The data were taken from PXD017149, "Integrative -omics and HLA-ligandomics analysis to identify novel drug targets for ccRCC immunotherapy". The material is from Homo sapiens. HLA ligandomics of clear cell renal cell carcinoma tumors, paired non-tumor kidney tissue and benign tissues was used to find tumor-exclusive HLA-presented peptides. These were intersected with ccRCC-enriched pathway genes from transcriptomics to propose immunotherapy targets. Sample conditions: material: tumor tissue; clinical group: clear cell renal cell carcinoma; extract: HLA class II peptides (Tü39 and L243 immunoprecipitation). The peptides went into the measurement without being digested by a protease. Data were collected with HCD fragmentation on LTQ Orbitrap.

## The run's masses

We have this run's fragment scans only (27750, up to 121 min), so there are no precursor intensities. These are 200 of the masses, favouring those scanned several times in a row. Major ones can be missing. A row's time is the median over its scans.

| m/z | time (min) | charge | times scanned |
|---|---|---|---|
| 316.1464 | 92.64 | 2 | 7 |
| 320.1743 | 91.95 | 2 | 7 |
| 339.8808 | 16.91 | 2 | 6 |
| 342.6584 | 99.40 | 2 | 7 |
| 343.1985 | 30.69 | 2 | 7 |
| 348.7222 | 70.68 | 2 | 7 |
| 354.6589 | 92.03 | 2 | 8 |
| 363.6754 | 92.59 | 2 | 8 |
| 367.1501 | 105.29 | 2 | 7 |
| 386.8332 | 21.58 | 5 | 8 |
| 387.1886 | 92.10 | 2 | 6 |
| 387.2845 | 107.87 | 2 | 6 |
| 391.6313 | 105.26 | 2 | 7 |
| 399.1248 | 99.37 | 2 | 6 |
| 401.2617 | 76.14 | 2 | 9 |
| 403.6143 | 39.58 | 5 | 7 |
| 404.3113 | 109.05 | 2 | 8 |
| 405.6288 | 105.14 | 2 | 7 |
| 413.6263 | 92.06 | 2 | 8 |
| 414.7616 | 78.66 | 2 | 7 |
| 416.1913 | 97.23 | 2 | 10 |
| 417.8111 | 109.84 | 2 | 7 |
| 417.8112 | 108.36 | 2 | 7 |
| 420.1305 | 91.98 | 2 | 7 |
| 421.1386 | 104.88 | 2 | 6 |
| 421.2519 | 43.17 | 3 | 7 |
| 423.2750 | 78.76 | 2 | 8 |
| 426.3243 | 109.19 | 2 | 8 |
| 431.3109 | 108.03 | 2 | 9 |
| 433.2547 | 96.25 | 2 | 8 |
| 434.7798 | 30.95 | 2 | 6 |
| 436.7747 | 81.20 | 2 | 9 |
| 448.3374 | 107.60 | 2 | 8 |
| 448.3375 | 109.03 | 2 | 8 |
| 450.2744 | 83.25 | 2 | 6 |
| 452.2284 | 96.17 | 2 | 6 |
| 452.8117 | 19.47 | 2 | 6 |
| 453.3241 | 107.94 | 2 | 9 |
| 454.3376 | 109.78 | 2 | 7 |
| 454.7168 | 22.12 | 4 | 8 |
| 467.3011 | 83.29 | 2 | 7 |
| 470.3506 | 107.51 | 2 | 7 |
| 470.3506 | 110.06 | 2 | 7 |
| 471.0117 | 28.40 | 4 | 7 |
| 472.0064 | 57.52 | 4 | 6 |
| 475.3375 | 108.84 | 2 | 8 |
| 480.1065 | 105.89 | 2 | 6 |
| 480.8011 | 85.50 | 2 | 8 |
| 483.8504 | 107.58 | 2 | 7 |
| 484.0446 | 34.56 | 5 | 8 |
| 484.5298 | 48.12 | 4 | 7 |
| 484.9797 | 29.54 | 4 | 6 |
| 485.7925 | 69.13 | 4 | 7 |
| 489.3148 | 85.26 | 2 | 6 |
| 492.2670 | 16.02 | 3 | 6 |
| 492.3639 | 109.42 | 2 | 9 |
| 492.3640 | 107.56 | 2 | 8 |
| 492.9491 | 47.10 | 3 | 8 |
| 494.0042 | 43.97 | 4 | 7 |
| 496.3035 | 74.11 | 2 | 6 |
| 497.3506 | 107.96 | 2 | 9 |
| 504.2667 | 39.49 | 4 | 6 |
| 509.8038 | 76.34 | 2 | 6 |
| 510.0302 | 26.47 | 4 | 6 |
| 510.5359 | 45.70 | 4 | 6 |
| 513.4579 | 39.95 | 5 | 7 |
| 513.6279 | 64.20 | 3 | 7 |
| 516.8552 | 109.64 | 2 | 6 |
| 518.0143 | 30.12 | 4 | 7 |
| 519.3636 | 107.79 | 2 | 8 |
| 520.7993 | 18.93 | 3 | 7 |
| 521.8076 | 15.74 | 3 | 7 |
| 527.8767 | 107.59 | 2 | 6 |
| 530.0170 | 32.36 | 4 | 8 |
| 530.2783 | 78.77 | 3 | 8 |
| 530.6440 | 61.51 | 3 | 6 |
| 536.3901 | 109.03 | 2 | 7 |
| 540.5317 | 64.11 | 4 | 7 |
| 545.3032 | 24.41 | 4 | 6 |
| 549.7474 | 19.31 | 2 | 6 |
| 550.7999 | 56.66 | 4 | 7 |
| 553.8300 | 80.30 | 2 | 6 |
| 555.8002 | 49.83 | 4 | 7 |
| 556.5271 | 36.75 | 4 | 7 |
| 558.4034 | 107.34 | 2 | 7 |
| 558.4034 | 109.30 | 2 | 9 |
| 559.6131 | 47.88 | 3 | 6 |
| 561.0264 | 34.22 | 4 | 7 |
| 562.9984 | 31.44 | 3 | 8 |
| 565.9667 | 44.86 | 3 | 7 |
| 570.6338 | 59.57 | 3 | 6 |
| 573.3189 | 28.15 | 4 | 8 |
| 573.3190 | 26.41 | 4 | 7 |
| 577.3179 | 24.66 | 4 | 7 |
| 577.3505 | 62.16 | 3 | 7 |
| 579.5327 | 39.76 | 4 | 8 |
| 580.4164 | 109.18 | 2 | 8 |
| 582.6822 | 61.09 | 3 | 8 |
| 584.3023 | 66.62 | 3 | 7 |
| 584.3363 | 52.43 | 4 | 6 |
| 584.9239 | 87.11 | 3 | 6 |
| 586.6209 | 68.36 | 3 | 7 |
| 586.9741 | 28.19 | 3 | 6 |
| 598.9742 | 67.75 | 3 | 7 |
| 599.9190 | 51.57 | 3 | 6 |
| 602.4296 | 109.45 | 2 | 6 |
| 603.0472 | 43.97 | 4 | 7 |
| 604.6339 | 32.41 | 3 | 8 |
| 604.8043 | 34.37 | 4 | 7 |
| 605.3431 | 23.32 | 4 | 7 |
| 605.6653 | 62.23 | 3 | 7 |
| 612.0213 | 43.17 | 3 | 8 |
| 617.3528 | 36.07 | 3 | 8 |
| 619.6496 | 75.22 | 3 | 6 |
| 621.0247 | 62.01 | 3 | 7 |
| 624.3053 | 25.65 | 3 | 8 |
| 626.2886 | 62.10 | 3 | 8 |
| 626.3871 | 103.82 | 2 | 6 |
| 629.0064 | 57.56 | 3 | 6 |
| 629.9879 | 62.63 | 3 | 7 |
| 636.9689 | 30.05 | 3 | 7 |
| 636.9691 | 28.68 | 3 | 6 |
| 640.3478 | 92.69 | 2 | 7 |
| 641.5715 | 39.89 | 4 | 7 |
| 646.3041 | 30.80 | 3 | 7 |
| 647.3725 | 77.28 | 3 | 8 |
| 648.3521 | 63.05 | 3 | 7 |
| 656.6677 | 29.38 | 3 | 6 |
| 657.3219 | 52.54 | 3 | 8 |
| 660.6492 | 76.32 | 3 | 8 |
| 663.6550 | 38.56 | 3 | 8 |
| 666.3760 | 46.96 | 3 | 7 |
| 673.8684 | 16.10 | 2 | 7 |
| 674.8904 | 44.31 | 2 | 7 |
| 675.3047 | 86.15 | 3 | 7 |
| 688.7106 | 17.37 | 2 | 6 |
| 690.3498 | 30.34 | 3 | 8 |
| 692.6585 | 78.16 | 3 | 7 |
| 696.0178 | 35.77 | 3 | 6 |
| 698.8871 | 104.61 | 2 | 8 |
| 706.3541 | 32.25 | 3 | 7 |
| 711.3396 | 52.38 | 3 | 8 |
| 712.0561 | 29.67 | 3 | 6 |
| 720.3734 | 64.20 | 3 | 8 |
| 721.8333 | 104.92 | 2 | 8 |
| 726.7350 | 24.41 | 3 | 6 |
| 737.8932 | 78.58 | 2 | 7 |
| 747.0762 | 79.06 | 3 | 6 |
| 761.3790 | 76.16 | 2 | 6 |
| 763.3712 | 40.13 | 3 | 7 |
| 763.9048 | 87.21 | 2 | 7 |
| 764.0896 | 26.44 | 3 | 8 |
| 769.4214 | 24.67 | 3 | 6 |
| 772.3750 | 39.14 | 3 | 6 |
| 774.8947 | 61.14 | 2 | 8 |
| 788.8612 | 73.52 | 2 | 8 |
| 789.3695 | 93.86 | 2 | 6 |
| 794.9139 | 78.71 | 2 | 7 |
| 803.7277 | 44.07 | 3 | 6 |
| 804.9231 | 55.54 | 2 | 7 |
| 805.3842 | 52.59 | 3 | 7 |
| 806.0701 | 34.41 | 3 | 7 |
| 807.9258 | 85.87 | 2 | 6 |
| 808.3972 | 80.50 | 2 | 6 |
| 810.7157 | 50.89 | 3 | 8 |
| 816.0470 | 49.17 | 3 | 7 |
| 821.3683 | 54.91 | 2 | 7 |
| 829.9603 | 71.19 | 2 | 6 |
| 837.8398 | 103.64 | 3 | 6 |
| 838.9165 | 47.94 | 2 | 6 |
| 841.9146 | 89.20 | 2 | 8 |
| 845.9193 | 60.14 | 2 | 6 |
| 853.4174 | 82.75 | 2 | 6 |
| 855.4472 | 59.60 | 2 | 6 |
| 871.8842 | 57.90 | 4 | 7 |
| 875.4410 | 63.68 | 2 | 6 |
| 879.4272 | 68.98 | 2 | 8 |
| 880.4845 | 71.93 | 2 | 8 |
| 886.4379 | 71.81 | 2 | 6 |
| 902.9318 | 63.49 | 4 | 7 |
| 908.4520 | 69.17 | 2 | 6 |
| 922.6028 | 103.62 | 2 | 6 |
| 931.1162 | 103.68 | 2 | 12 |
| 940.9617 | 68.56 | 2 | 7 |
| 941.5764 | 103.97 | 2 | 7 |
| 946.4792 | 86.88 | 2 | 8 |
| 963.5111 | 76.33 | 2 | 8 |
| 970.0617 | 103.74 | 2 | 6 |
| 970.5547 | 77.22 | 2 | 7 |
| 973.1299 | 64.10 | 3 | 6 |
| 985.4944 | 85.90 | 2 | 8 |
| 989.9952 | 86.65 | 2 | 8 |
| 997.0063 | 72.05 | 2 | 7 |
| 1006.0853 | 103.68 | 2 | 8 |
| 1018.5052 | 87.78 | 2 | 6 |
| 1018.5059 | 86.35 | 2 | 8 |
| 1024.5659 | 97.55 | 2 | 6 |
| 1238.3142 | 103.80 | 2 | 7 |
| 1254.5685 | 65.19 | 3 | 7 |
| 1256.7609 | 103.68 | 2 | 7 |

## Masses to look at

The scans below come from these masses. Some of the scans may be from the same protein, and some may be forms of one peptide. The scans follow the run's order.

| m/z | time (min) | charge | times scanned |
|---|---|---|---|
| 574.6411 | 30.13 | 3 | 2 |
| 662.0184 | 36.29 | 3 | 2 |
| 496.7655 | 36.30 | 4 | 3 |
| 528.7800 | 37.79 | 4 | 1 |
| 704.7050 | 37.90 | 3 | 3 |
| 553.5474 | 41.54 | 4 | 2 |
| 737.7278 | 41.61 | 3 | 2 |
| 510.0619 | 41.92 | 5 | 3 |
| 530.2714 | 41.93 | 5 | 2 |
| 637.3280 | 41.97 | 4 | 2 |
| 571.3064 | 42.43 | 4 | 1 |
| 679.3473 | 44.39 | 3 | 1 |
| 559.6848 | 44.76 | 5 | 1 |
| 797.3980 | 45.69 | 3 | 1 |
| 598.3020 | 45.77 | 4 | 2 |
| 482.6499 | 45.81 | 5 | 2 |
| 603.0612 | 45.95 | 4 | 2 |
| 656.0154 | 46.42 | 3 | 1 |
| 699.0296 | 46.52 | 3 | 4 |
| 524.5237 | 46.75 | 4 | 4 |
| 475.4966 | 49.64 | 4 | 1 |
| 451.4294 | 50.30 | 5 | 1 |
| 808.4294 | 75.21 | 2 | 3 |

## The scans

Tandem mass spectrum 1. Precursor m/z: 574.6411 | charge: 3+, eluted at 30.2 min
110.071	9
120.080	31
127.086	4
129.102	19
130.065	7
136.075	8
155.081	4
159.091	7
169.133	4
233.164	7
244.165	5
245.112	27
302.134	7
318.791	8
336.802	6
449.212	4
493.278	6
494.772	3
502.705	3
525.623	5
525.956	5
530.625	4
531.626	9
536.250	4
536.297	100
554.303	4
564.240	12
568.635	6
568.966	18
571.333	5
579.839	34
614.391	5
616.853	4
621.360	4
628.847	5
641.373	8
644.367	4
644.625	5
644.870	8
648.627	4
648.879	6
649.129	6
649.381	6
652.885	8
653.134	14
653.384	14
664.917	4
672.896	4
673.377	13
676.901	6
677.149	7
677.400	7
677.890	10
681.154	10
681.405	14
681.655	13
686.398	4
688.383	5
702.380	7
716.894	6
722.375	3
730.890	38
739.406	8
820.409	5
Sequences that fit:
- DYREKRARVVFGPE 90%
Annotated peaks:
120.080 Imm-F
136.075 Imm-Y
245.112 y2
302.134 y3
449.212 internal-YRE
536.297 y13^3
564.240 b4
568.635 p-H2O^3
568.966 p-NH3^3
579.839 y10^2
628.847 b10-NH3^2
644.367 y11^2
702.380 b11-NH3^2
730.890 b12-NH3^2
739.406 b12^2

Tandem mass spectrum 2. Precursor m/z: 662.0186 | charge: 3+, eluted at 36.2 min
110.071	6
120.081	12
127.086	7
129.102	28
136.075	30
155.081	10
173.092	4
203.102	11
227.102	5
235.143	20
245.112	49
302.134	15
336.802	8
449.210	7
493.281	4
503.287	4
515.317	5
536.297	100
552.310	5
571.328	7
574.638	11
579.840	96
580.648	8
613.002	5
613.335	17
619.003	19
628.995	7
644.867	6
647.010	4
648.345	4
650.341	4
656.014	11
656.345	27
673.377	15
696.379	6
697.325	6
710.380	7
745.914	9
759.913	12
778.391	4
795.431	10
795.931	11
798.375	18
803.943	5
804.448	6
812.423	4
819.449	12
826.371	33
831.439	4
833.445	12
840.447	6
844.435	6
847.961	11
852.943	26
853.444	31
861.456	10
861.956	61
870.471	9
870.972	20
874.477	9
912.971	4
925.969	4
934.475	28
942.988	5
Against scan 1, this peptide measures about 262.13 Da heavier. Recurring here: scan 1's y2, y3, y10^2 and y13^3. Moved by the same mass, divided by the ion's charge: scan 1's b4 to 826.371 (b6 here), b12^2 to 870.471 (b14^2 here).
Sequences that fit:
- VYDYREKRARVVFGPE 99%
Annotated peaks:
120.081 Imm-F
127.086 internal-GP-CO
136.075 Imm-Y
155.081 internal-GP
227.102 y2-H2O
235.143 a2
245.112 y2
302.134 y3
449.210 internal-YRE
536.297 y13^3
571.328 y10-NH3^2
574.638 y14^3
579.840 y10^2
628.995 y15^3
656.014 p-H2O^3
656.345 p-NH3^3
697.325 b5
710.380 b11-NH3^2
759.913 b12-NH3^2
795.431 y13-NH3^2
795.931 y13-NH3^2 13C
798.375 a6
803.943 y13^2
804.448 y13^2 13C
826.371 b6
833.445 b13-NH3^2
852.943 y14-NH3^2
853.444 y14-NH3^2 13C
861.456 y14^2
861.956 b14-NH3^2
870.471 b14^2
874.477 y8
934.475 y15-NH3^2
942.988 y15^2

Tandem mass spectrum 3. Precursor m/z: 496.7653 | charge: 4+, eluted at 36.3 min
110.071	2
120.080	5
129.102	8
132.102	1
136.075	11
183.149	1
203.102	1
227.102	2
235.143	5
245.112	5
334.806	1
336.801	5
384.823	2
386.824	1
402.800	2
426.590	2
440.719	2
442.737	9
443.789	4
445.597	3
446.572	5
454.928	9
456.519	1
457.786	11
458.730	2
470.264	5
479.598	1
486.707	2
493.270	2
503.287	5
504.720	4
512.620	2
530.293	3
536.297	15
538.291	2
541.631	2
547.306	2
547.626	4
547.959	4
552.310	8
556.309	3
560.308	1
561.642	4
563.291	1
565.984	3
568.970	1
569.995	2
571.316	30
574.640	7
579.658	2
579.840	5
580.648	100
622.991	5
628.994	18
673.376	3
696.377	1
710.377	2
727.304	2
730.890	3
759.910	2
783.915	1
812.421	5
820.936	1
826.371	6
The same neutral mass as scan 2, in a different charge state and at about the same time. The peaks in common include that scan's b6, y2, y10^2, y13^3, y14^3 and y15^3.
Sequences that fit:
- VYDYREKRARVVFGPE 95%
Annotated peaks:
120.080 Imm-F
136.075 Imm-Y
227.102 y2-H2O
235.143 a2
245.112 y2
446.572 b10^3
479.598 b11^3
512.620 b12^3
536.297 y13^3
561.642 b13^3
574.640 y14^3
579.840 y10^2
580.648 b14^3
628.994 y15^3
710.377 b11-NH3^2
759.910 b12-NH3^2
826.371 b6

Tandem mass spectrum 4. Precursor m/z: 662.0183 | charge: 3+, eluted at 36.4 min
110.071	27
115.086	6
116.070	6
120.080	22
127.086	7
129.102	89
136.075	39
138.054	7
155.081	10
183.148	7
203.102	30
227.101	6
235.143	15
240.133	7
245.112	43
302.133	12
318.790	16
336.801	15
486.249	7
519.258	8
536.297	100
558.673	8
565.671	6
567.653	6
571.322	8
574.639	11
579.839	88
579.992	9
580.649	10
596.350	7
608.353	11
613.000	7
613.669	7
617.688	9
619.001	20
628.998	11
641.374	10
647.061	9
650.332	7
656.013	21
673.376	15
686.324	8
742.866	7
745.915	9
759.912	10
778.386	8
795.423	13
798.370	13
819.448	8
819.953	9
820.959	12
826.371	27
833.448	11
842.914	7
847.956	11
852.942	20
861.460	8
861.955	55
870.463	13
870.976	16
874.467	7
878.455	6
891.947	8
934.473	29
The same precursor as scan 2 and at about the same time. The peaks in common include that scan's b14^2, y2, y3, y8, y10^2, y13^3, y14^2 and y14^3.
Sequences that fit:
- VYDYREKRARVVFGPE 90%
Annotated peaks:
120.080 Imm-F
127.086 internal-GP-CO
136.075 Imm-Y
155.081 internal-GP
227.101 y2-H2O
235.143 a2
245.112 y2
302.133 y3
536.297 y13^3
571.322 y10-NH3^2
574.639 y14^3
579.839 y10^2
656.013 p-H2O^3
759.912 b12-NH3^2
795.423 y13-NH3^2
798.370 a6
826.371 b6
833.448 b13-NH3^2
852.942 y14-NH3^2
861.460 y14^2
861.955 b14-NH3^2
870.463 b14^2
874.467 y8
934.473 y15-NH3^2

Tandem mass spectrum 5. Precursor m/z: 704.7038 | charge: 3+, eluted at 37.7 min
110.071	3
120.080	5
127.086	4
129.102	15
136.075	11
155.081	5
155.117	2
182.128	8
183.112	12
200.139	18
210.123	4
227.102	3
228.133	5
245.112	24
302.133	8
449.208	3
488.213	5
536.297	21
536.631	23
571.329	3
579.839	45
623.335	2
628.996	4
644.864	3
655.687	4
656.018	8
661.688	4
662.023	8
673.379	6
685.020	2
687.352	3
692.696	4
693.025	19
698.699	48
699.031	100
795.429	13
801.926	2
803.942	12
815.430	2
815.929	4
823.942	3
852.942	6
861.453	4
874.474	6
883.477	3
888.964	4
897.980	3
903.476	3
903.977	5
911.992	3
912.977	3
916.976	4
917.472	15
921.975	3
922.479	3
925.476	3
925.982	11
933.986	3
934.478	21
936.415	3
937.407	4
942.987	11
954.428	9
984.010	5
Against scan 2, this peptide measures about 128.06 Da heavier. Shared peaks include scan 2's y2, y3, y8, y10^2, y13^2, y14^2, y15^2 and y15^3. Shifted by that mass: scan 2's b6 to 954.428 (b7 here).
Sequences that fit:
- QVYDYREKRARVVFGPE 99%
Annotated peaks:
120.080 Imm-F
127.086 internal-GP-CO
136.075 Imm-Y
155.081 internal-GP
200.139 a2
210.123 b2-H2O
227.102 y2-H2O
228.133 b2
245.112 y2
302.133 y3
488.213 b4-H2O
571.329 y10-NH3^2
579.839 y10^2
628.996 y15^3
698.699 p-H2O^3
699.031 p-NH3^3
795.429 y13-NH3^2
803.942 y13^2
823.942 b13-NH3^2
852.942 y14-NH3^2
861.453 y14^2
874.474 y8
925.982 b15-NH3^2
933.986 y15-H2O^2
934.478 y15-NH3^2
936.415 b7-H2O
937.407 b7-NH3
942.987 y15^2
954.428 b7
984.010 y16-NH3^2

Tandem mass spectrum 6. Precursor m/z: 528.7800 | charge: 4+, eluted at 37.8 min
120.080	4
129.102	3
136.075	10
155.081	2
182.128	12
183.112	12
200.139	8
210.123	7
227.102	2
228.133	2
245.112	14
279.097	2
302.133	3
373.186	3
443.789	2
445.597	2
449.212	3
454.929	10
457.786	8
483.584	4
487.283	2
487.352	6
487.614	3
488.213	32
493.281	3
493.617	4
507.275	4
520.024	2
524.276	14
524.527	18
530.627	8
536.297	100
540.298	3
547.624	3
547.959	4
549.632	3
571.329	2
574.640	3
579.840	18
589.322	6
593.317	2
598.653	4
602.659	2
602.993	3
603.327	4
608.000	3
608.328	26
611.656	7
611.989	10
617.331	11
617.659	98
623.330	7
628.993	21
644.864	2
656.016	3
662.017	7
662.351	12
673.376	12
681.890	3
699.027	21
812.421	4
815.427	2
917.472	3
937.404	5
The same neutral mass as scan 5, in a different charge state and at about the same time. The peaks in common include scan 5's b2, y2, y3, y10^2 and y15^3.
Sequences that fit:
- QVYDYREKRARVVFGPE 90%
Annotated peaks:
120.080 Imm-F
136.075 Imm-Y
155.081 internal-GP
200.139 a2
210.123 b2-H2O
227.102 y2-H2O
228.133 b2
245.112 y2
279.097 internal-YD
302.133 y3
373.186 b3-H2O
449.212 internal-YRE
488.213 b4-H2O
507.275 y9-NH3^2
524.276 p-H2O^4
524.527 p-NH3^4
536.297 y13^3
571.329 y10-NH3^2
574.640 y14^3
579.840 y10^2
623.330 b15^3
628.993 y15^3
662.017 y16^3
662.351 y16^3 13C
937.404 b7-NH3

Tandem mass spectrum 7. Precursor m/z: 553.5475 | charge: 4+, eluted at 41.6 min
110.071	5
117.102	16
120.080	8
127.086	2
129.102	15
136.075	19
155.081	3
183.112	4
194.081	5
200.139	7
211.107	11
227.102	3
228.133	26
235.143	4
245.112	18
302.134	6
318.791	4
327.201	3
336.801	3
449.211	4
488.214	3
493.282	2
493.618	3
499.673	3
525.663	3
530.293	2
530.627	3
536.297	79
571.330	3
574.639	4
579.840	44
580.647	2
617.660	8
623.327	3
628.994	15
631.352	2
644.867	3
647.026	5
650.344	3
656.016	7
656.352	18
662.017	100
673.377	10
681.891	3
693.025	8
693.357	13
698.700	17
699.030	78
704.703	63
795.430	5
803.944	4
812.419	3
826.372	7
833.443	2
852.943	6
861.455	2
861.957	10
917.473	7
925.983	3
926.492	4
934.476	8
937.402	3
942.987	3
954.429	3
Compared with scan 6, the neutral mass is about 99.07 Da heavier. Shared peaks include scan 6's y2, y3, y10^2, y13^3, y14^3, y15^3 and y16^3. Moved by the same mass, divided by the ion's charge: scan 6's b2 to 327.201 (b3 here), b15^3 to 656.352 (b16^3 here).
Sequences that fit:
- VQVYDYREKRARVVFGPE 99%
Annotated peaks:
120.080 Imm-F
127.086 internal-GP-CO
136.075 Imm-Y
155.081 internal-GP
200.139 a2
211.107 b2-NH3
227.102 y2-H2O
228.133 b2
245.112 y2
302.134 y3
327.201 b3
449.211 internal-YRE
536.297 y13^3
571.330 y10-NH3^2
574.639 y14^3
579.840 y10^2
628.994 y15^3
656.352 b16^3
662.017 y16^3
704.703 y17^3
795.430 y13-NH3^2
803.944 y13^2
852.943 y14-NH3^2
861.455 y14^2
934.476 y15-NH3^2
942.987 y15^2

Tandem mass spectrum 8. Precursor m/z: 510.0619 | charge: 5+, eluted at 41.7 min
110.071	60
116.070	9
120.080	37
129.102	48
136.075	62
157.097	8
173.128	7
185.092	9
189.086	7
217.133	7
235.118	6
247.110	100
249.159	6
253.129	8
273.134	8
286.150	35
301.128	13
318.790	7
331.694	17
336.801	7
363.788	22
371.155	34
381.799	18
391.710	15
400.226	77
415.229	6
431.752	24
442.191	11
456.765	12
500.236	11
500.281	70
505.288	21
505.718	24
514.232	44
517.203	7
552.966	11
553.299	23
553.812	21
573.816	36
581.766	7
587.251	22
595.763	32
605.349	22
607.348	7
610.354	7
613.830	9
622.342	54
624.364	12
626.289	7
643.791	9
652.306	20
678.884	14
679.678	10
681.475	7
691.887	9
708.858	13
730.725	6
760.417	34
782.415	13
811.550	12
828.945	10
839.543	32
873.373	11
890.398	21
Sequences that fit:
- REPQDTYHYLPFSLPHRRPH 99%
Annotated peaks:
110.071 Imm-H
120.080 Imm-F
136.075 Imm-Y
235.118 y2-H2O
253.129 y2
273.134 internal-YH-CO
286.150 b2
301.128 internal-YH
391.710 y6-NH3^2
400.226 y6^2
415.229 y10^3
442.191 internal-PQDT
456.765 y7^2
500.281 y8^2
505.718 b8-NH3^2
514.232 b8^2
517.203 internal-DTYH
552.966 y13^3
573.816 y9^2
587.251 b9-NH3^2
595.763 b9^2
613.830 y10-NH3^2
622.342 y10^2
626.289 b5
643.791 b10-NH3^2
652.306 b10^2
678.884 y11^2
760.417 y12^2
782.415 y6-NH3
828.945 y13^2
873.373 b7-NH3
890.398 b7

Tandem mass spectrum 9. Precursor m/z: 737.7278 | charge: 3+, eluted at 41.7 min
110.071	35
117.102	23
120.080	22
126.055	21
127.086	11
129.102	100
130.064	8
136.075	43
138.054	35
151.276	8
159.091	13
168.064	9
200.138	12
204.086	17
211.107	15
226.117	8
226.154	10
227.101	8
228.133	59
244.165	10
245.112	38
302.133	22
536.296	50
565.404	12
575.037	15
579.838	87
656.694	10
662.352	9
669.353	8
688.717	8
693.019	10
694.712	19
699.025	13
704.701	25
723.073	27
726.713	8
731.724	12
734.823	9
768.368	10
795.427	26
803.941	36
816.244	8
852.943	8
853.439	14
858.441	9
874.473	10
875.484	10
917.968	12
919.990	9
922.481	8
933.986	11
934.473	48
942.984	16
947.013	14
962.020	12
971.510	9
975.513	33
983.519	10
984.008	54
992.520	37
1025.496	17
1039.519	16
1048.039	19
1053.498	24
Same neutral mass as scan 7, in a different charge state and at about the same time. Shared peaks include scan 7's b2, y2, y3, y10^2, y13^2, y15^2 and y17^3.
Sequences that fit:
- VQVYDYREKRARVVFGPE 90%
Annotated peaks:
120.080 Imm-F
136.075 Imm-Y
200.138 a2
211.107 b2-NH3
227.101 y2-H2O
228.133 b2
245.112 y2
302.133 y3
579.838 y10^2
669.353 b10^2
704.701 y17^3
731.724 p-H2O^3
795.427 y13-NH3^2
803.941 y13^2
852.943 y14-NH3^2
853.439 y14-NH3^2 13C
874.473 y8
875.484 y8 13C
933.986 y15-H2O^2
934.473 y15-NH3^2
942.984 y15^2
947.013 b15-NH3^2
975.513 b16-NH3^2
983.519 y16-H2O^2
984.008 y16-NH3^2
992.520 y16^2
1025.496 a8
1048.039 y17-NH3^2
1053.498 b8

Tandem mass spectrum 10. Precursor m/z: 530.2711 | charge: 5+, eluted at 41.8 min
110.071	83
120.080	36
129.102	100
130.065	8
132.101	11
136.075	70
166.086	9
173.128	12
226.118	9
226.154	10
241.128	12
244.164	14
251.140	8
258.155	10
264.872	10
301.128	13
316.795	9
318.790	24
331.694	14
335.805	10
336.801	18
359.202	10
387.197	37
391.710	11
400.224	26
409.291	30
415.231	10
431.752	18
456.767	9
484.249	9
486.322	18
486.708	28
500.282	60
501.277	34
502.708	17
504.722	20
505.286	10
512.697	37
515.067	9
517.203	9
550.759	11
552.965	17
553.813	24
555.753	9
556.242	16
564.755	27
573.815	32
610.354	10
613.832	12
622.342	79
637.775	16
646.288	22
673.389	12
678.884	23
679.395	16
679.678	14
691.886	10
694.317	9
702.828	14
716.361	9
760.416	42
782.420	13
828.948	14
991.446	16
Against scan 8, the neutral mass is about 101.05 Da heavier. The peaks in common include that scan's y8^2, y9^2, y10^2, y10^3, y11^2, y12^2, y13^2 and y13^3. Shifted by that mass, divided by the ion's charge: that scan's b2 to 387.197 (b3 here), b7 to 991.446 (b8 here), b8^2 to 564.755 (b9^2 here), b9^2 to 646.288 (b10^2 here), b10^2 to 702.828 (b11^2 here).
Sequences that fit:
- TREPQDTYHYLPFSLPHRRPH 99%
Annotated peaks:
110.071 Imm-H
120.080 Imm-F
136.075 Imm-Y
226.118 internal-PQ
241.128 b2-NH3
258.155 b2
301.128 internal-YH
359.202 a3
387.197 b3
391.710 y6-NH3^2
400.224 y6^2
415.231 y10^3
456.767 y7^2
484.249 b4
500.282 y8^2
517.203 internal-DTYH
552.965 y13^3
555.753 b9-H2O^2
556.242 b9-NH3^2
564.755 b9^2
573.815 y9^2
613.832 y10-NH3^2
622.342 y10^2
637.775 b10-NH3^2
646.288 b10^2
678.884 y11^2
694.317 b11-NH3^2
702.828 b11^2
760.416 y12^2
782.420 y6-NH3
828.948 y13^2
991.446 b8

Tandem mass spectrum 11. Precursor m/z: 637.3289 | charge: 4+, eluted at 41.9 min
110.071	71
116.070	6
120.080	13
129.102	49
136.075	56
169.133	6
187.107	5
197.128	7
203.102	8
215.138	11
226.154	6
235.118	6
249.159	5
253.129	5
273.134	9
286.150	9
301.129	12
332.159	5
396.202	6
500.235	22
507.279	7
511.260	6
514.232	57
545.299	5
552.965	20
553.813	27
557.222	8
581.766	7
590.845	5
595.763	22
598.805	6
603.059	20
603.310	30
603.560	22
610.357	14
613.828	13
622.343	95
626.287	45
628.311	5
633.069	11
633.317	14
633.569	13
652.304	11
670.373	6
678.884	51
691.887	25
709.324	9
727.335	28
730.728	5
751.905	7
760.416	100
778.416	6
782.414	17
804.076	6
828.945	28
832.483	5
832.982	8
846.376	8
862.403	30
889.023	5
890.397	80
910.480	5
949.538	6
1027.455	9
The same neutral mass as scan 8, at another charge and at about the same time. The peaks in common include that scan's b9^2, b10^2, y2, y10^2, y11^2, y12^2, y13^2 and y13^3.
Sequences that fit:
- REPQDTYHYLPFSLPHRRPH 90%
Annotated peaks:
110.071 Imm-H
120.080 Imm-F
136.075 Imm-Y
235.118 y2-H2O
253.129 y2
273.134 internal-YH-CO
286.150 b2
301.129 internal-YH
332.159 internal-PFS
507.279 y12^3
511.260 b4
514.232 b8^2
552.965 y13^3
595.763 b9^2
613.828 y10-NH3^2
622.343 y10^2
626.287 b5
633.069 p-NH3^4
633.317 p-NH3^4 13C
633.569 p-NH3^4 13C2
652.304 b10^2
670.373 y11-NH3^2
678.884 y11^2
709.324 b6-H2O
727.335 b6
751.905 y12-NH3^2
760.416 y12^2
782.414 y6-NH3
828.945 y13^2
862.403 a7
890.397 b7
910.480 y14^2
1027.455 b8

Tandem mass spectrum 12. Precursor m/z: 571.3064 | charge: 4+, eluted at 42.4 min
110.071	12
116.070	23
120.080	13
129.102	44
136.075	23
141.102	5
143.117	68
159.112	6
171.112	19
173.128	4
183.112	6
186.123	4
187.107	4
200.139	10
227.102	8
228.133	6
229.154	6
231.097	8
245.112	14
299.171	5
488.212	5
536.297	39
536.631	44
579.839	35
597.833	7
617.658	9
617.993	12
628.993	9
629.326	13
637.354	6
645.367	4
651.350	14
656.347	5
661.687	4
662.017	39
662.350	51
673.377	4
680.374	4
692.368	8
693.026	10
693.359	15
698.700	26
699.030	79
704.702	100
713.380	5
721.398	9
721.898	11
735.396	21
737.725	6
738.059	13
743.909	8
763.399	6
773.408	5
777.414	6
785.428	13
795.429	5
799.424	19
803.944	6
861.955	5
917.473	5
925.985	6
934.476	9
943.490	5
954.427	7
Relative to scan 9, this peptide measures about 71.03 Da heavier. Recurring here: that scan's y2, y10^2, y13^2 and y17^3. Moved by the same mass: scan 9's b2 to 299.171 (b3 here).
Sequences that fit:
- AVQVYDYREKRARVVFGPE 90%
Annotated peaks:
120.080 Imm-F
136.075 Imm-Y
143.117 a2
171.112 b2
200.139 internal-VQ-CO
227.102 y2-H2O
228.133 internal-VQ
245.112 y2
299.171 b3
536.297 y13^3
536.631 y13^3 13C
579.839 y10^2
628.993 y15^3
629.326 y6-H2O
662.017 y16^3
662.350 y16^3 13C
704.702 y17^3
737.725 y18^3
738.059 y18^3 13C
785.428 y7-H2O
795.429 y13-NH3^2
803.944 y13^2
934.476 y15-NH3^2

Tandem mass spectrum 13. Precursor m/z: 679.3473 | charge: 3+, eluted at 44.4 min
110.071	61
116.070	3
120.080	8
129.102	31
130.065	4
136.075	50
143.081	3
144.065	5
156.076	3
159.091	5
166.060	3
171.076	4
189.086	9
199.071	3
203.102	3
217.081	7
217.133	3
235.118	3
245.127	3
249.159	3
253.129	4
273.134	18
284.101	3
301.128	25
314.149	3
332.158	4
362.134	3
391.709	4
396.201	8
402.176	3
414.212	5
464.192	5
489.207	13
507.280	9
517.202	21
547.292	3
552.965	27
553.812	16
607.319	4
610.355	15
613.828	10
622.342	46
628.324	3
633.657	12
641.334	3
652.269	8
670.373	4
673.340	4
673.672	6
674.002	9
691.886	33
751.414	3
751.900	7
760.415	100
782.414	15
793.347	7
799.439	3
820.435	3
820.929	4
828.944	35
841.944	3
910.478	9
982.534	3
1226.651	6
Compared with scan 8, the neutral mass is about 510.25 Da lighter. Recurring here: scan 8's y2, y10^2, y12^2, y13^2 and y13^3.
Sequences that fit:
- DTYHYLPFSLPHRRPH 90%
Annotated peaks:
110.071 Imm-H
120.080 Imm-F
136.075 Imm-Y
156.076 y1
189.086 a2
199.071 b2-H2O
217.081 b2
217.133 internal-PF-CO
235.118 y2-H2O
245.127 internal-PF
253.129 y2
273.134 internal-YH-CO
301.128 internal-YH
314.149 internal-PFS-H2O
332.158 internal-PFS
362.134 b3-H2O
391.709 y6-NH3^2
402.176 internal-TYH
414.212 internal-HYL
464.192 internal-YHY
489.207 a4
517.202 b4
552.965 y13^3
607.319 y14^3
613.828 y10-NH3^2
622.342 y10^2
670.373 y11-NH3^2
673.340 p-H2O^3
673.672 p-NH3^3
674.002 p-NH3^3 13C
751.414 y12-H2O^2
751.900 y12-NH3^2
760.415 y12^2
782.414 y6-NH3
793.347 b6
799.439 y6
820.435 y13-NH3^2
828.944 y13^2
910.478 y14^2
982.534 y8-NH3
1226.651 y10-NH3

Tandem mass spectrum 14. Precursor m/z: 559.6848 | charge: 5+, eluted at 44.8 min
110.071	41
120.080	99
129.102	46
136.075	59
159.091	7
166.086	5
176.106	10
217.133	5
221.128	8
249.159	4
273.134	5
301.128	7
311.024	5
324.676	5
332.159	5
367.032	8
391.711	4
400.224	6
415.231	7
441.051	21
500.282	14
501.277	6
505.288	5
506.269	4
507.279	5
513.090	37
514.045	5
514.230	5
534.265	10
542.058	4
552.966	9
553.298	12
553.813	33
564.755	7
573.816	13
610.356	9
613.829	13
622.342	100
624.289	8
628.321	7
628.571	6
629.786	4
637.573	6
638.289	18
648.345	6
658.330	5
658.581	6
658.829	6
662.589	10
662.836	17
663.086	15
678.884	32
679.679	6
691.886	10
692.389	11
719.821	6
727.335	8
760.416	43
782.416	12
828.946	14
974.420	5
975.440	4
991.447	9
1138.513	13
Compared with scan 10, the neutral mass is about 147.07 Da heavier. Recurring here: scan 10's y8^2, y9^2, y10^2, y10^3, y11^2, y12^2, y13^2 and y13^3. Shifted by that mass, divided by the ion's charge: that scan's b3 to 534.265 (b4 here), b8 to 1138.513 (b9 here), b9^2 to 638.289 (b10^2 here), b10^2 to 719.821 (b11^2 here).
Sequences that fit:
- FTREPQDTYHYLPFSLPHRRPH 90%
Annotated peaks:
110.071 Imm-H
120.080 Imm-F
136.075 Imm-Y
221.128 a2
273.134 internal-YH-CO
301.128 internal-YH
332.159 internal-PFS
391.711 y6-NH3^2
400.224 y6^2
415.231 y10^3
500.282 y8^2
506.269 a4
507.279 y12^3
534.265 b4
552.966 y13^3
553.298 y13^3 13C
573.816 y9^2
613.829 y10-NH3^2
622.342 y10^2
638.289 b10^2
678.884 y11^2
719.821 b11^2
760.416 y12^2
782.416 y6-NH3
828.946 y13^2
1138.513 b9

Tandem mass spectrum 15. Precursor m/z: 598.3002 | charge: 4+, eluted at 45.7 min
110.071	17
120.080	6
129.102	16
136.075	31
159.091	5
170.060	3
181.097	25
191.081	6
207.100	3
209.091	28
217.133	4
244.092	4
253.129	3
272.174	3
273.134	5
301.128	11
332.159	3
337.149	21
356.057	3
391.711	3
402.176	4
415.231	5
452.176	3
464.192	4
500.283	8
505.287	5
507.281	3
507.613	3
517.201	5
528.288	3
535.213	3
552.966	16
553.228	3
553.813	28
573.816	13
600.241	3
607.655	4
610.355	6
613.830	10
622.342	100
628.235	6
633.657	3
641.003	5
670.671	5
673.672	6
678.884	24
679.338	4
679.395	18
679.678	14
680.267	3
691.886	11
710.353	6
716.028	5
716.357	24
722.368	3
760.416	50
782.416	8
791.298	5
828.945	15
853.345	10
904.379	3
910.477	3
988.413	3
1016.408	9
Relative to scan 8, this peptide measures about 156.10 Da lighter. Recurring here: scan 8's y8^2, y9^2, y10^2, y10^3, y11^2, y12^2, y13^2 and y13^3.
Sequences that fit:
- EPQDTYHYLPFSLPHRRPH 99%
Annotated peaks:
110.071 Imm-H
120.080 Imm-F
136.075 Imm-Y
209.091 b2-H2O
244.092 internal-QD
253.129 y2
273.134 internal-YH-CO
301.128 internal-YH
332.159 internal-PFS
337.149 b3-H2O
391.711 y6-NH3^2
402.176 internal-TYH
415.231 y10^3
452.176 b4-H2O
464.192 internal-YHY
500.283 y8^2
507.281 y12^3
507.613 y12^3 13C
517.201 internal-DTYH
552.966 y13^3
553.228 b5-H2O
573.816 y9^2
613.830 y10-NH3^2
622.342 y10^2
641.003 y15^3
678.884 y11^2
760.416 y12^2
782.416 y6-NH3
828.945 y13^2
853.345 b7-H2O
910.477 y14^2
1016.408 b8-H2O

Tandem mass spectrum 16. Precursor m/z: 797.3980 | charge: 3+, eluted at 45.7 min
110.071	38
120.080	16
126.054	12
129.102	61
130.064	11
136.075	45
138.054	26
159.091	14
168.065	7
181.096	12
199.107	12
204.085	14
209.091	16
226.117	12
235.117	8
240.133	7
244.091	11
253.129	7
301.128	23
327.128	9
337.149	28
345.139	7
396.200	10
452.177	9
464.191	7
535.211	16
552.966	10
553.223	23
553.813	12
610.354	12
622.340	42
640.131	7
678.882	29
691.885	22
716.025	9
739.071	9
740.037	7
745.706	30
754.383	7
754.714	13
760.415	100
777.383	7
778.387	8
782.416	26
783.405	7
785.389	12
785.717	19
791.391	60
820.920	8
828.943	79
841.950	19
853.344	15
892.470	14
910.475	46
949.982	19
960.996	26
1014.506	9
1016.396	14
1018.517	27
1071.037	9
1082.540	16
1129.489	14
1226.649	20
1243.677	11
Same neutral mass as scan 15, at another charge and at about the same time. Recurring here: scan 15's y2, y10^2, y11^2, y12^2, y13^2 and y14^2.
Sequences that fit:
- EPQDTYHYLPFSLPHRRPH 99%
Annotated peaks:
110.071 Imm-H
120.080 Imm-F
136.075 Imm-Y
199.107 a2
209.091 b2-H2O
226.117 internal-PQ
235.117 y2-H2O
244.091 internal-QD
253.129 y2
301.128 internal-YH
327.128 internal-QDT-H2O
337.149 b3-H2O
345.139 internal-QDT
452.177 b4-H2O
464.191 internal-YHY
553.223 b5-H2O
622.340 y10^2
678.882 y11^2
754.383 y18^3
754.714 y18^3 13C
760.415 y12^2
782.416 y6-NH3
791.391 p-H2O^3
828.943 y13^2
853.344 b7-H2O
910.475 y14^2
960.996 y15^2
1018.517 y16^2
1082.540 y17^2
1129.489 b9-H2O
1226.649 y10-NH3
1243.677 y10

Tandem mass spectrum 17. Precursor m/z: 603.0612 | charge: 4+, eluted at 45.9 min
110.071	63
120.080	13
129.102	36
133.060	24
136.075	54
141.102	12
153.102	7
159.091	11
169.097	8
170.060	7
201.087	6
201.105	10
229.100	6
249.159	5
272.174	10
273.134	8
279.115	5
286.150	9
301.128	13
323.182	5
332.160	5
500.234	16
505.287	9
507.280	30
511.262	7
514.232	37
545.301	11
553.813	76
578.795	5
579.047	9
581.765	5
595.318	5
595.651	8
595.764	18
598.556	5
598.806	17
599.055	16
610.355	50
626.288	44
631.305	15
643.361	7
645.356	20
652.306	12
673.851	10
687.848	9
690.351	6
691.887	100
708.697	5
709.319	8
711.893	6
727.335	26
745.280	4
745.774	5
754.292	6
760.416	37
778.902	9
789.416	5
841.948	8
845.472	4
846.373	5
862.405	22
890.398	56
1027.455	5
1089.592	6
Against scan 8, this peptide measures about 137.06 Da lighter. The peaks in common include scan 8's b2, b5, b7, b8^2, b9^2 and b10^2. Moved by the same mass, divided by the ion's charge: scan 8's y9^2 to 505.287 (y8^2 here), y10^2 to 553.813 (y9^2 here), y11^2 to 610.355 (y10^2 here), y12^2 to 691.887 (y11^2 here), y13^2 to 760.416 (y12^2 here).
Sequences that fit:
- REPQDTYHYLPFSLPHRRP 99%
Annotated peaks:
110.071 Imm-H
120.080 Imm-F
136.075 Imm-Y
272.174 y2
273.134 internal-YH-CO
286.150 b2
301.128 internal-YH
323.182 y5-NH3^2
332.160 internal-PFS
505.287 y8^2
507.280 y12^3
511.262 b4
514.232 b8^2
545.301 y9-NH3^2
553.813 y9^2
595.318 y14^3
595.651 y14^3 13C
595.764 b9^2
598.556 p-H2O^4
598.806 p-NH3^4
599.055 p-NH3^4 13C
610.355 y10^2
626.288 b5
645.356 y5-NH3
652.306 b10^2
691.887 y11^2
708.697 y17^3
709.319 b6-H2O
727.335 b6
760.416 y12^2
841.948 y13^2
845.472 y7-NH3
862.405 a7
890.398 b7
1027.455 b8
1089.592 y9-NH3

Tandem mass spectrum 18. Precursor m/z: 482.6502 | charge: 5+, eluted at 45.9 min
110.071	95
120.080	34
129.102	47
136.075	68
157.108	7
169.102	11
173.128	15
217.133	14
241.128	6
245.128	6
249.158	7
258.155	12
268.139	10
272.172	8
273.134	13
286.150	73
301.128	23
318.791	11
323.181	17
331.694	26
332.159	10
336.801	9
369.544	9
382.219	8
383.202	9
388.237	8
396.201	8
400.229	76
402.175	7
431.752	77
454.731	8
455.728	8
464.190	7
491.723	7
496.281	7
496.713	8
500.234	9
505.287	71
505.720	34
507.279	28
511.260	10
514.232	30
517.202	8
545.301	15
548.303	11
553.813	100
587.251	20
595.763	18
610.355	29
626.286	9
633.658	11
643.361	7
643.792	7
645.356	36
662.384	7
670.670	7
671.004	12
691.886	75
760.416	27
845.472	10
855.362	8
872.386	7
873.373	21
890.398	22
Same neutral mass as scan 17, in a different charge state and at about the same time. Recurring here: that scan's b9^2, y2, y8^2, y9^2, y10^2, y11^2, y12^2 and y12^3.
Sequences that fit:
- REPQDTYHYLPFSLPHRRP 99%
Annotated peaks:
110.071 Imm-H
120.080 Imm-F
136.075 Imm-Y
217.133 internal-PF-CO
245.128 internal-PF
258.155 a2
268.139 b2-H2O
272.172 y2
273.134 internal-YH-CO
286.150 b2
301.128 internal-YH
323.181 y5-NH3^2
331.694 y5^2
332.159 internal-PFS
369.544 y9^3
383.202 b3
388.237 y6^2
402.175 internal-TYH
431.752 y7^2
464.190 internal-YHY
496.281 y8-H2O^2
505.287 y8^2
505.720 b8-NH3^2
507.279 y12^3
511.260 b4
514.232 b8^2
517.202 internal-DTYH
545.301 y9-NH3^2
548.303 y4-NH3
553.813 y9^2
587.251 b9-NH3^2
595.763 b9^2
610.355 y10^2
626.286 b5
633.658 y15^3
643.792 b10-NH3^2
645.356 y5-NH3
662.384 y5
691.886 y11^2
760.416 y12^2
845.472 y7-NH3
872.386 b7-H2O
873.373 b7-NH3
890.398 b7

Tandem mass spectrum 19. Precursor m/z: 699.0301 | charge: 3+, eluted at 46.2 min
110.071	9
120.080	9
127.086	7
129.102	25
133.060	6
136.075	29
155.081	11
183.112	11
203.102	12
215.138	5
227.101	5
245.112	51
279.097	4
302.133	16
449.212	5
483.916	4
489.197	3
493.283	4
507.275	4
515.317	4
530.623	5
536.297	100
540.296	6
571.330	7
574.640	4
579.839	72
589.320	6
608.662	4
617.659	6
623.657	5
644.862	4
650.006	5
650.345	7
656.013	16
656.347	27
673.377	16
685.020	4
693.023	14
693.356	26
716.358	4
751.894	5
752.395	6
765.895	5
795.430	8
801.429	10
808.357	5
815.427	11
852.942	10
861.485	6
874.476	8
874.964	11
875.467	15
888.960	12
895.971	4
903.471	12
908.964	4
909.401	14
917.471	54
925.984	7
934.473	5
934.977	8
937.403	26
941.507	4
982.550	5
Relative to scan 5, the neutral mass is about 17.02 Da lighter. Shared peaks include scan 5's y2, y3, y8 and y10^2. Shifted by that mass: that scan's b7 to 937.403.
Sequences that fit:
- (pyro)-QVYDYREKRARVVFGPE 90%
Annotated peaks:
120.080 Imm-F
127.086 internal-GP-CO
136.075 Imm-Y
155.081 internal-GP
183.112 a2
227.101 y2-H2O
245.112 y2
279.097 internal-YD
302.133 y3
449.212 internal-YRE
489.197 b4
507.275 y9-NH3^2
571.330 y10-NH3^2
574.640 y14^3
579.839 y10^2
693.023 p-H2O^3
693.356 p-NH3^3
716.358 b11-NH3^2
765.895 b12-NH3^2
795.430 y13-NH3^2
808.357 b6
815.427 b13-NH3^2
852.942 y14-NH3^2
874.476 y8
888.960 b14-NH3^2
917.471 b15-NH3^2
925.984 b15^2
934.473 y15-NH3^2
934.977 y15-NH3^2 13C
937.403 b7

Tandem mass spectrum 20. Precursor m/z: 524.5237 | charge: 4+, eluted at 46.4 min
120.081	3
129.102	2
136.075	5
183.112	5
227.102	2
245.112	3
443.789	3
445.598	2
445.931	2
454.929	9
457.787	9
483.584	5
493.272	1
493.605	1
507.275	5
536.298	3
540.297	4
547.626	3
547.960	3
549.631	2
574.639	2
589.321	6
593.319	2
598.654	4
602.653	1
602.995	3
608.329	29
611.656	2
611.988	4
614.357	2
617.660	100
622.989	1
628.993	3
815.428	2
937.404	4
Same neutral mass as scan 19, at another charge and at about the same time. Shared peaks include scan 19's b7, y2 and y14^3.
Sequences that fit:
- (pyro)-QVYDYREKRARVVFGPE 99%
Annotated peaks:
120.081 Imm-F
136.075 Imm-Y
183.112 a2
227.102 y2-H2O
245.112 y2
483.584 b11^3
507.275 y9-NH3^2
536.298 y13^3
549.631 b13^3
574.639 y14^3
598.654 b14^3
617.660 b15^3
628.993 y15^3
815.428 b13-NH3^2
937.404 b7

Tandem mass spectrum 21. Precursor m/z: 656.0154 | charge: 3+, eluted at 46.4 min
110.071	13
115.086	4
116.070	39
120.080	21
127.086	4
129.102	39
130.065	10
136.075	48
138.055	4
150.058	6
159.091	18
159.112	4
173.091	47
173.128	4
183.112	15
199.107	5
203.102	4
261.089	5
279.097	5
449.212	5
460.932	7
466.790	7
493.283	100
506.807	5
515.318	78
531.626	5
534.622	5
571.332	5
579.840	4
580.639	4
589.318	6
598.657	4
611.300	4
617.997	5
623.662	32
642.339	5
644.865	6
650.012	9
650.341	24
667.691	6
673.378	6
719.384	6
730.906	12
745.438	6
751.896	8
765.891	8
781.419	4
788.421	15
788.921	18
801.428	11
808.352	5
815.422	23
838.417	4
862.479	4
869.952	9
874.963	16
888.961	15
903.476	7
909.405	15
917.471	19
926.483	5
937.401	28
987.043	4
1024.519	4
Relative to scan 20, this peptide measures about 129.04 Da lighter. Recurring here: that scan's b7. Moved by the same mass, divided by the ion's charge: scan 20's y2 to 116.070 (y1 here), y14^3 to 531.626 (y13^3 here).
Sequences that fit:
- (pyro)-QVYDYREKRARVVFGP 90%
Annotated peaks:
116.070 y1
120.080 Imm-F
136.075 Imm-Y
173.091 y2
183.112 a2
279.097 internal-YD
449.212 internal-YRE
506.807 y9-NH3^2
515.318 y9^2
531.626 y13^3
571.332 y10-NH3^2
579.840 y10^2
611.300 b9^2
650.012 p-H2O^3
650.341 p-NH3^3
730.906 y12-NH3^2
745.438 y7
765.891 b12-NH3^2
788.421 y13-NH3^2
788.921 y13-NH3^2 13C
808.352 b6
815.422 b13-NH3^2
869.952 y14-NH3^2
888.961 b14-NH3^2
909.405 a7
917.471 b15-NH3^2
937.401 b7

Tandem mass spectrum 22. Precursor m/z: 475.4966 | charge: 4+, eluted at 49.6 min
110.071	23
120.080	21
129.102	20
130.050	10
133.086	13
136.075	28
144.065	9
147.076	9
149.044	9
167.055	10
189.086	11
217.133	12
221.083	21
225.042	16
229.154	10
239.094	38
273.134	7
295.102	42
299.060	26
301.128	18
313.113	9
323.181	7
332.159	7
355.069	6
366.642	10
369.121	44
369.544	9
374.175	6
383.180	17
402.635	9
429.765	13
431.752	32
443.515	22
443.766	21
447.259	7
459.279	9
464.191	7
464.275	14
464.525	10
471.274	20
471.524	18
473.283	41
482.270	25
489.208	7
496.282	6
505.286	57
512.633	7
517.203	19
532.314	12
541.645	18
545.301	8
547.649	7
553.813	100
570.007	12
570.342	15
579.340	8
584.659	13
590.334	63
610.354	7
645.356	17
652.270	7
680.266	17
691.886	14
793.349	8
Against scan 13, this peptide measures about 137.06 Da lighter. Shared peaks include that scan's b4 and b6. Moved by the same mass, divided by the ion's charge: scan 13's y10^2 to 553.813 (y9^2 here), y12^2 to 691.886 (y11^2 here).
Sequences that fit:
- DTYHYLPFSLPHRRP 90%
Annotated peaks:
110.071 Imm-H
120.080 Imm-F
136.075 Imm-Y
189.086 a2
323.181 y5-NH3^2
332.159 internal-PFS
369.544 y9^3
431.752 y7^2
464.191 internal-YHY
489.208 a4
496.282 y8-H2O^2
505.286 y8^2
517.203 b4
545.301 y9-NH3^2
553.813 y9^2
610.354 y10^2
645.356 y5-NH3
652.270 a5
680.266 b5
691.886 y11^2
793.349 b6

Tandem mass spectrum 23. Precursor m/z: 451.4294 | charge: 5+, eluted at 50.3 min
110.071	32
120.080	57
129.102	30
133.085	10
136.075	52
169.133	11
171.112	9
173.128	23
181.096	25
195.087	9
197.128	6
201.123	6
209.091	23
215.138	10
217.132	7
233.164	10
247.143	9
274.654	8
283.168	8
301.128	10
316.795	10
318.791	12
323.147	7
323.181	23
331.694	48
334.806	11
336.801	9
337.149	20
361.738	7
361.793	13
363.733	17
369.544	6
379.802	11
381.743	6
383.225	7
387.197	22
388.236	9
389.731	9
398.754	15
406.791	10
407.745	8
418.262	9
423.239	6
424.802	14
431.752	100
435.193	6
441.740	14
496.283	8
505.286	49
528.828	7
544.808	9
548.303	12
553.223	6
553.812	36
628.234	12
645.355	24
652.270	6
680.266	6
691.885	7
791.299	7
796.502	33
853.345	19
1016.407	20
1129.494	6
Against scan 15, this peptide measures about 137.06 Da lighter. Shifted by that mass, divided by the ion's charge: that scan's y8^2 to 431.752 (y7^2 here), y9^2 to 505.286 (y8^2 here), y10^2 to 553.812 (y9^2 here), y10^3 to 369.544 (y9^3 here), y12^2 to 691.885 (y11^2 here).
Sequences that fit:
- EPQDTYHYLPFSLPHRRP 90%
Annotated peaks:
110.071 Imm-H
120.080 Imm-F
136.075 Imm-Y
173.128 internal-SL-CO
201.123 internal-SL
209.091 b2-H2O
274.654 y4-NH3^2
283.168 y4^2
301.128 internal-YH
323.181 y5-NH3^2
331.694 y5^2
337.149 b3-H2O
369.544 y9^3
388.236 y6^2
423.239 y7-NH3^2
431.752 y7^2
496.283 y8-H2O^2
505.286 y8^2
544.808 y9-H2O^2
548.303 y4-NH3
553.223 b5-H2O
553.812 y9^2
645.355 y5-NH3
691.885 y11^2
853.345 b7-H2O
1016.407 b8-H2O
1129.494 b9-H2O

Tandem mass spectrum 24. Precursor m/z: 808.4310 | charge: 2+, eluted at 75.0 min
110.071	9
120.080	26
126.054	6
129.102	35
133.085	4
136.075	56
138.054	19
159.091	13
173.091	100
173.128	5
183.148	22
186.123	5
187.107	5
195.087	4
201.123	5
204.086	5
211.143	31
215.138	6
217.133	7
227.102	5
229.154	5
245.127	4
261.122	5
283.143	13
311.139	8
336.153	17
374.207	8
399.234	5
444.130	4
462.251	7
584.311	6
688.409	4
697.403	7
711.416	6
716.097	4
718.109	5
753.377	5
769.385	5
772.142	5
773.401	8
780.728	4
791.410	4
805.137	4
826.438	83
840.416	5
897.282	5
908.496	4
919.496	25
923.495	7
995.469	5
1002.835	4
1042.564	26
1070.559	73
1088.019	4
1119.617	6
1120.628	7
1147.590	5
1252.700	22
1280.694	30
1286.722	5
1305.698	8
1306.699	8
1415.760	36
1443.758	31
Sequences that fit:
- EIRLAQDPFPLYPG 99%
Annotated peaks:
120.080 Imm-F
136.075 Imm-Y
173.091 y2
183.148 internal-PL-CO
211.143 internal-PL
215.138 a2
217.133 internal-PF-CO
245.127 internal-PF
261.122 internal-YP
336.153 y3
374.207 internal-PLY
399.234 b3
462.251 b8^2
584.311 b10^2
711.416 b6
826.438 b7
923.495 b8
1042.564 a9
1070.559 b9
1252.700 a11
1280.694 b11
1415.760 a12
1443.758 b12

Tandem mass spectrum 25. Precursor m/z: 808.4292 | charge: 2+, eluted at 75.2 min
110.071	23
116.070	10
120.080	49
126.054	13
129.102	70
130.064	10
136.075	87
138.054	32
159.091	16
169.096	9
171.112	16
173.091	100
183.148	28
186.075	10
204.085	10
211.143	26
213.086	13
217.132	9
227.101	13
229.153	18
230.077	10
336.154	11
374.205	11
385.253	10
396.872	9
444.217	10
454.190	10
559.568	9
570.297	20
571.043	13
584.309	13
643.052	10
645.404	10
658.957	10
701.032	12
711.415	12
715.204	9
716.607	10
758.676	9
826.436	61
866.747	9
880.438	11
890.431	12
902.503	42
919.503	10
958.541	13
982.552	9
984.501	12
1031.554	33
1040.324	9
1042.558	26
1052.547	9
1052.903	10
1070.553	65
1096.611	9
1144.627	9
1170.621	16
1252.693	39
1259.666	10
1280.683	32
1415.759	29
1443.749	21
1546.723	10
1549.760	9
The same precursor as scan 24 and at about the same time. Shared peaks include that scan's b6, b7, b9, b10^2, b11, b12, y2 and y3.
Sequences that fit:
- EIRLAQDPFPLYPG 90%
Annotated peaks:
120.080 Imm-F
136.075 Imm-Y
173.091 y2
336.154 y3
374.205 internal-PLY
584.309 b10^2
711.415 b6
826.436 b7
1042.558 a9
1052.547 b9-H2O
1070.553 b9
1252.693 a11
1280.683 b11
1415.759 a12
1443.749 b12

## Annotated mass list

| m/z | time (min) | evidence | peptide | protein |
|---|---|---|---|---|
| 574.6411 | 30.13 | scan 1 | DYREKRARVVFGPE | MVP |
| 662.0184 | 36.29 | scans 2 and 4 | VYDYREKRARVVFGPE | MVP |
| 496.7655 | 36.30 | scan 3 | VYDYREKRARVVFGPE | MVP |
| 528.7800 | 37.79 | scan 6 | QVYDYREKRARVVFGPE | MVP |
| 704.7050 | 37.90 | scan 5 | QVYDYREKRARVVFGPE | MVP |
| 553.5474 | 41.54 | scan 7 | VQVYDYREKRARVVFGPE | MVP |
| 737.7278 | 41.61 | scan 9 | VQVYDYREKRARVVFGPE | MVP |
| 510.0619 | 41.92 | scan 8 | REPQDTYHYLPFSLPHRRPH | CLU |
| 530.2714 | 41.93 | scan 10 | TREPQDTYHYLPFSLPHRRPH | CLU |
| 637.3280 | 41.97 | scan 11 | REPQDTYHYLPFSLPHRRPH | CLU |
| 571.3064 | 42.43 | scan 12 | AVQVYDYREKRARVVFGPE | MVP |
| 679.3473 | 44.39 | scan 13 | DTYHYLPFSLPHRRPH | CLU |
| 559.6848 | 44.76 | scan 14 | FTREPQDTYHYLPFSLPHRRPH | CLU |
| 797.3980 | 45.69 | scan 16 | EPQDTYHYLPFSLPHRRPH | CLU |
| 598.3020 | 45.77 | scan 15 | EPQDTYHYLPFSLPHRRPH | CLU |
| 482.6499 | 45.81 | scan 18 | REPQDTYHYLPFSLPHRRP | CLU |
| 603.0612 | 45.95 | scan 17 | REPQDTYHYLPFSLPHRRP | CLU |
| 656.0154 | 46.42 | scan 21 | (pyro)-QVYDYREKRARVVFGP | MVP |
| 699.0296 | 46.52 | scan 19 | (pyro)-QVYDYREKRARVVFGPE | MVP |
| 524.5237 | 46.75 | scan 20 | (pyro)-QVYDYREKRARVVFGPE | MVP |
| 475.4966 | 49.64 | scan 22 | DTYHYLPFSLPHRRP | CLU |
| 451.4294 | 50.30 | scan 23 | EPQDTYHYLPFSLPHRRP | CLU |
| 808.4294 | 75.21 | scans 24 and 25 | EIRLAQDPFPLYPG | MVP |

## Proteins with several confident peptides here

- Scans 1, 2, 3, 4, 5, 6, 7, 9, 12, 19, 20, 21, 24 and 25: 7 peptides of Major vault protein (MVP, Q14764). These scans cover residues 89-102 and 467-485 of its 893 residues.
- Scans 8, 10, 11, 13, 14, 15, 16, 17, 18, 22 and 23: 8 peptides of Clusterin (CLU, P10909). These scans cover residues 196-217 of its 449 residues.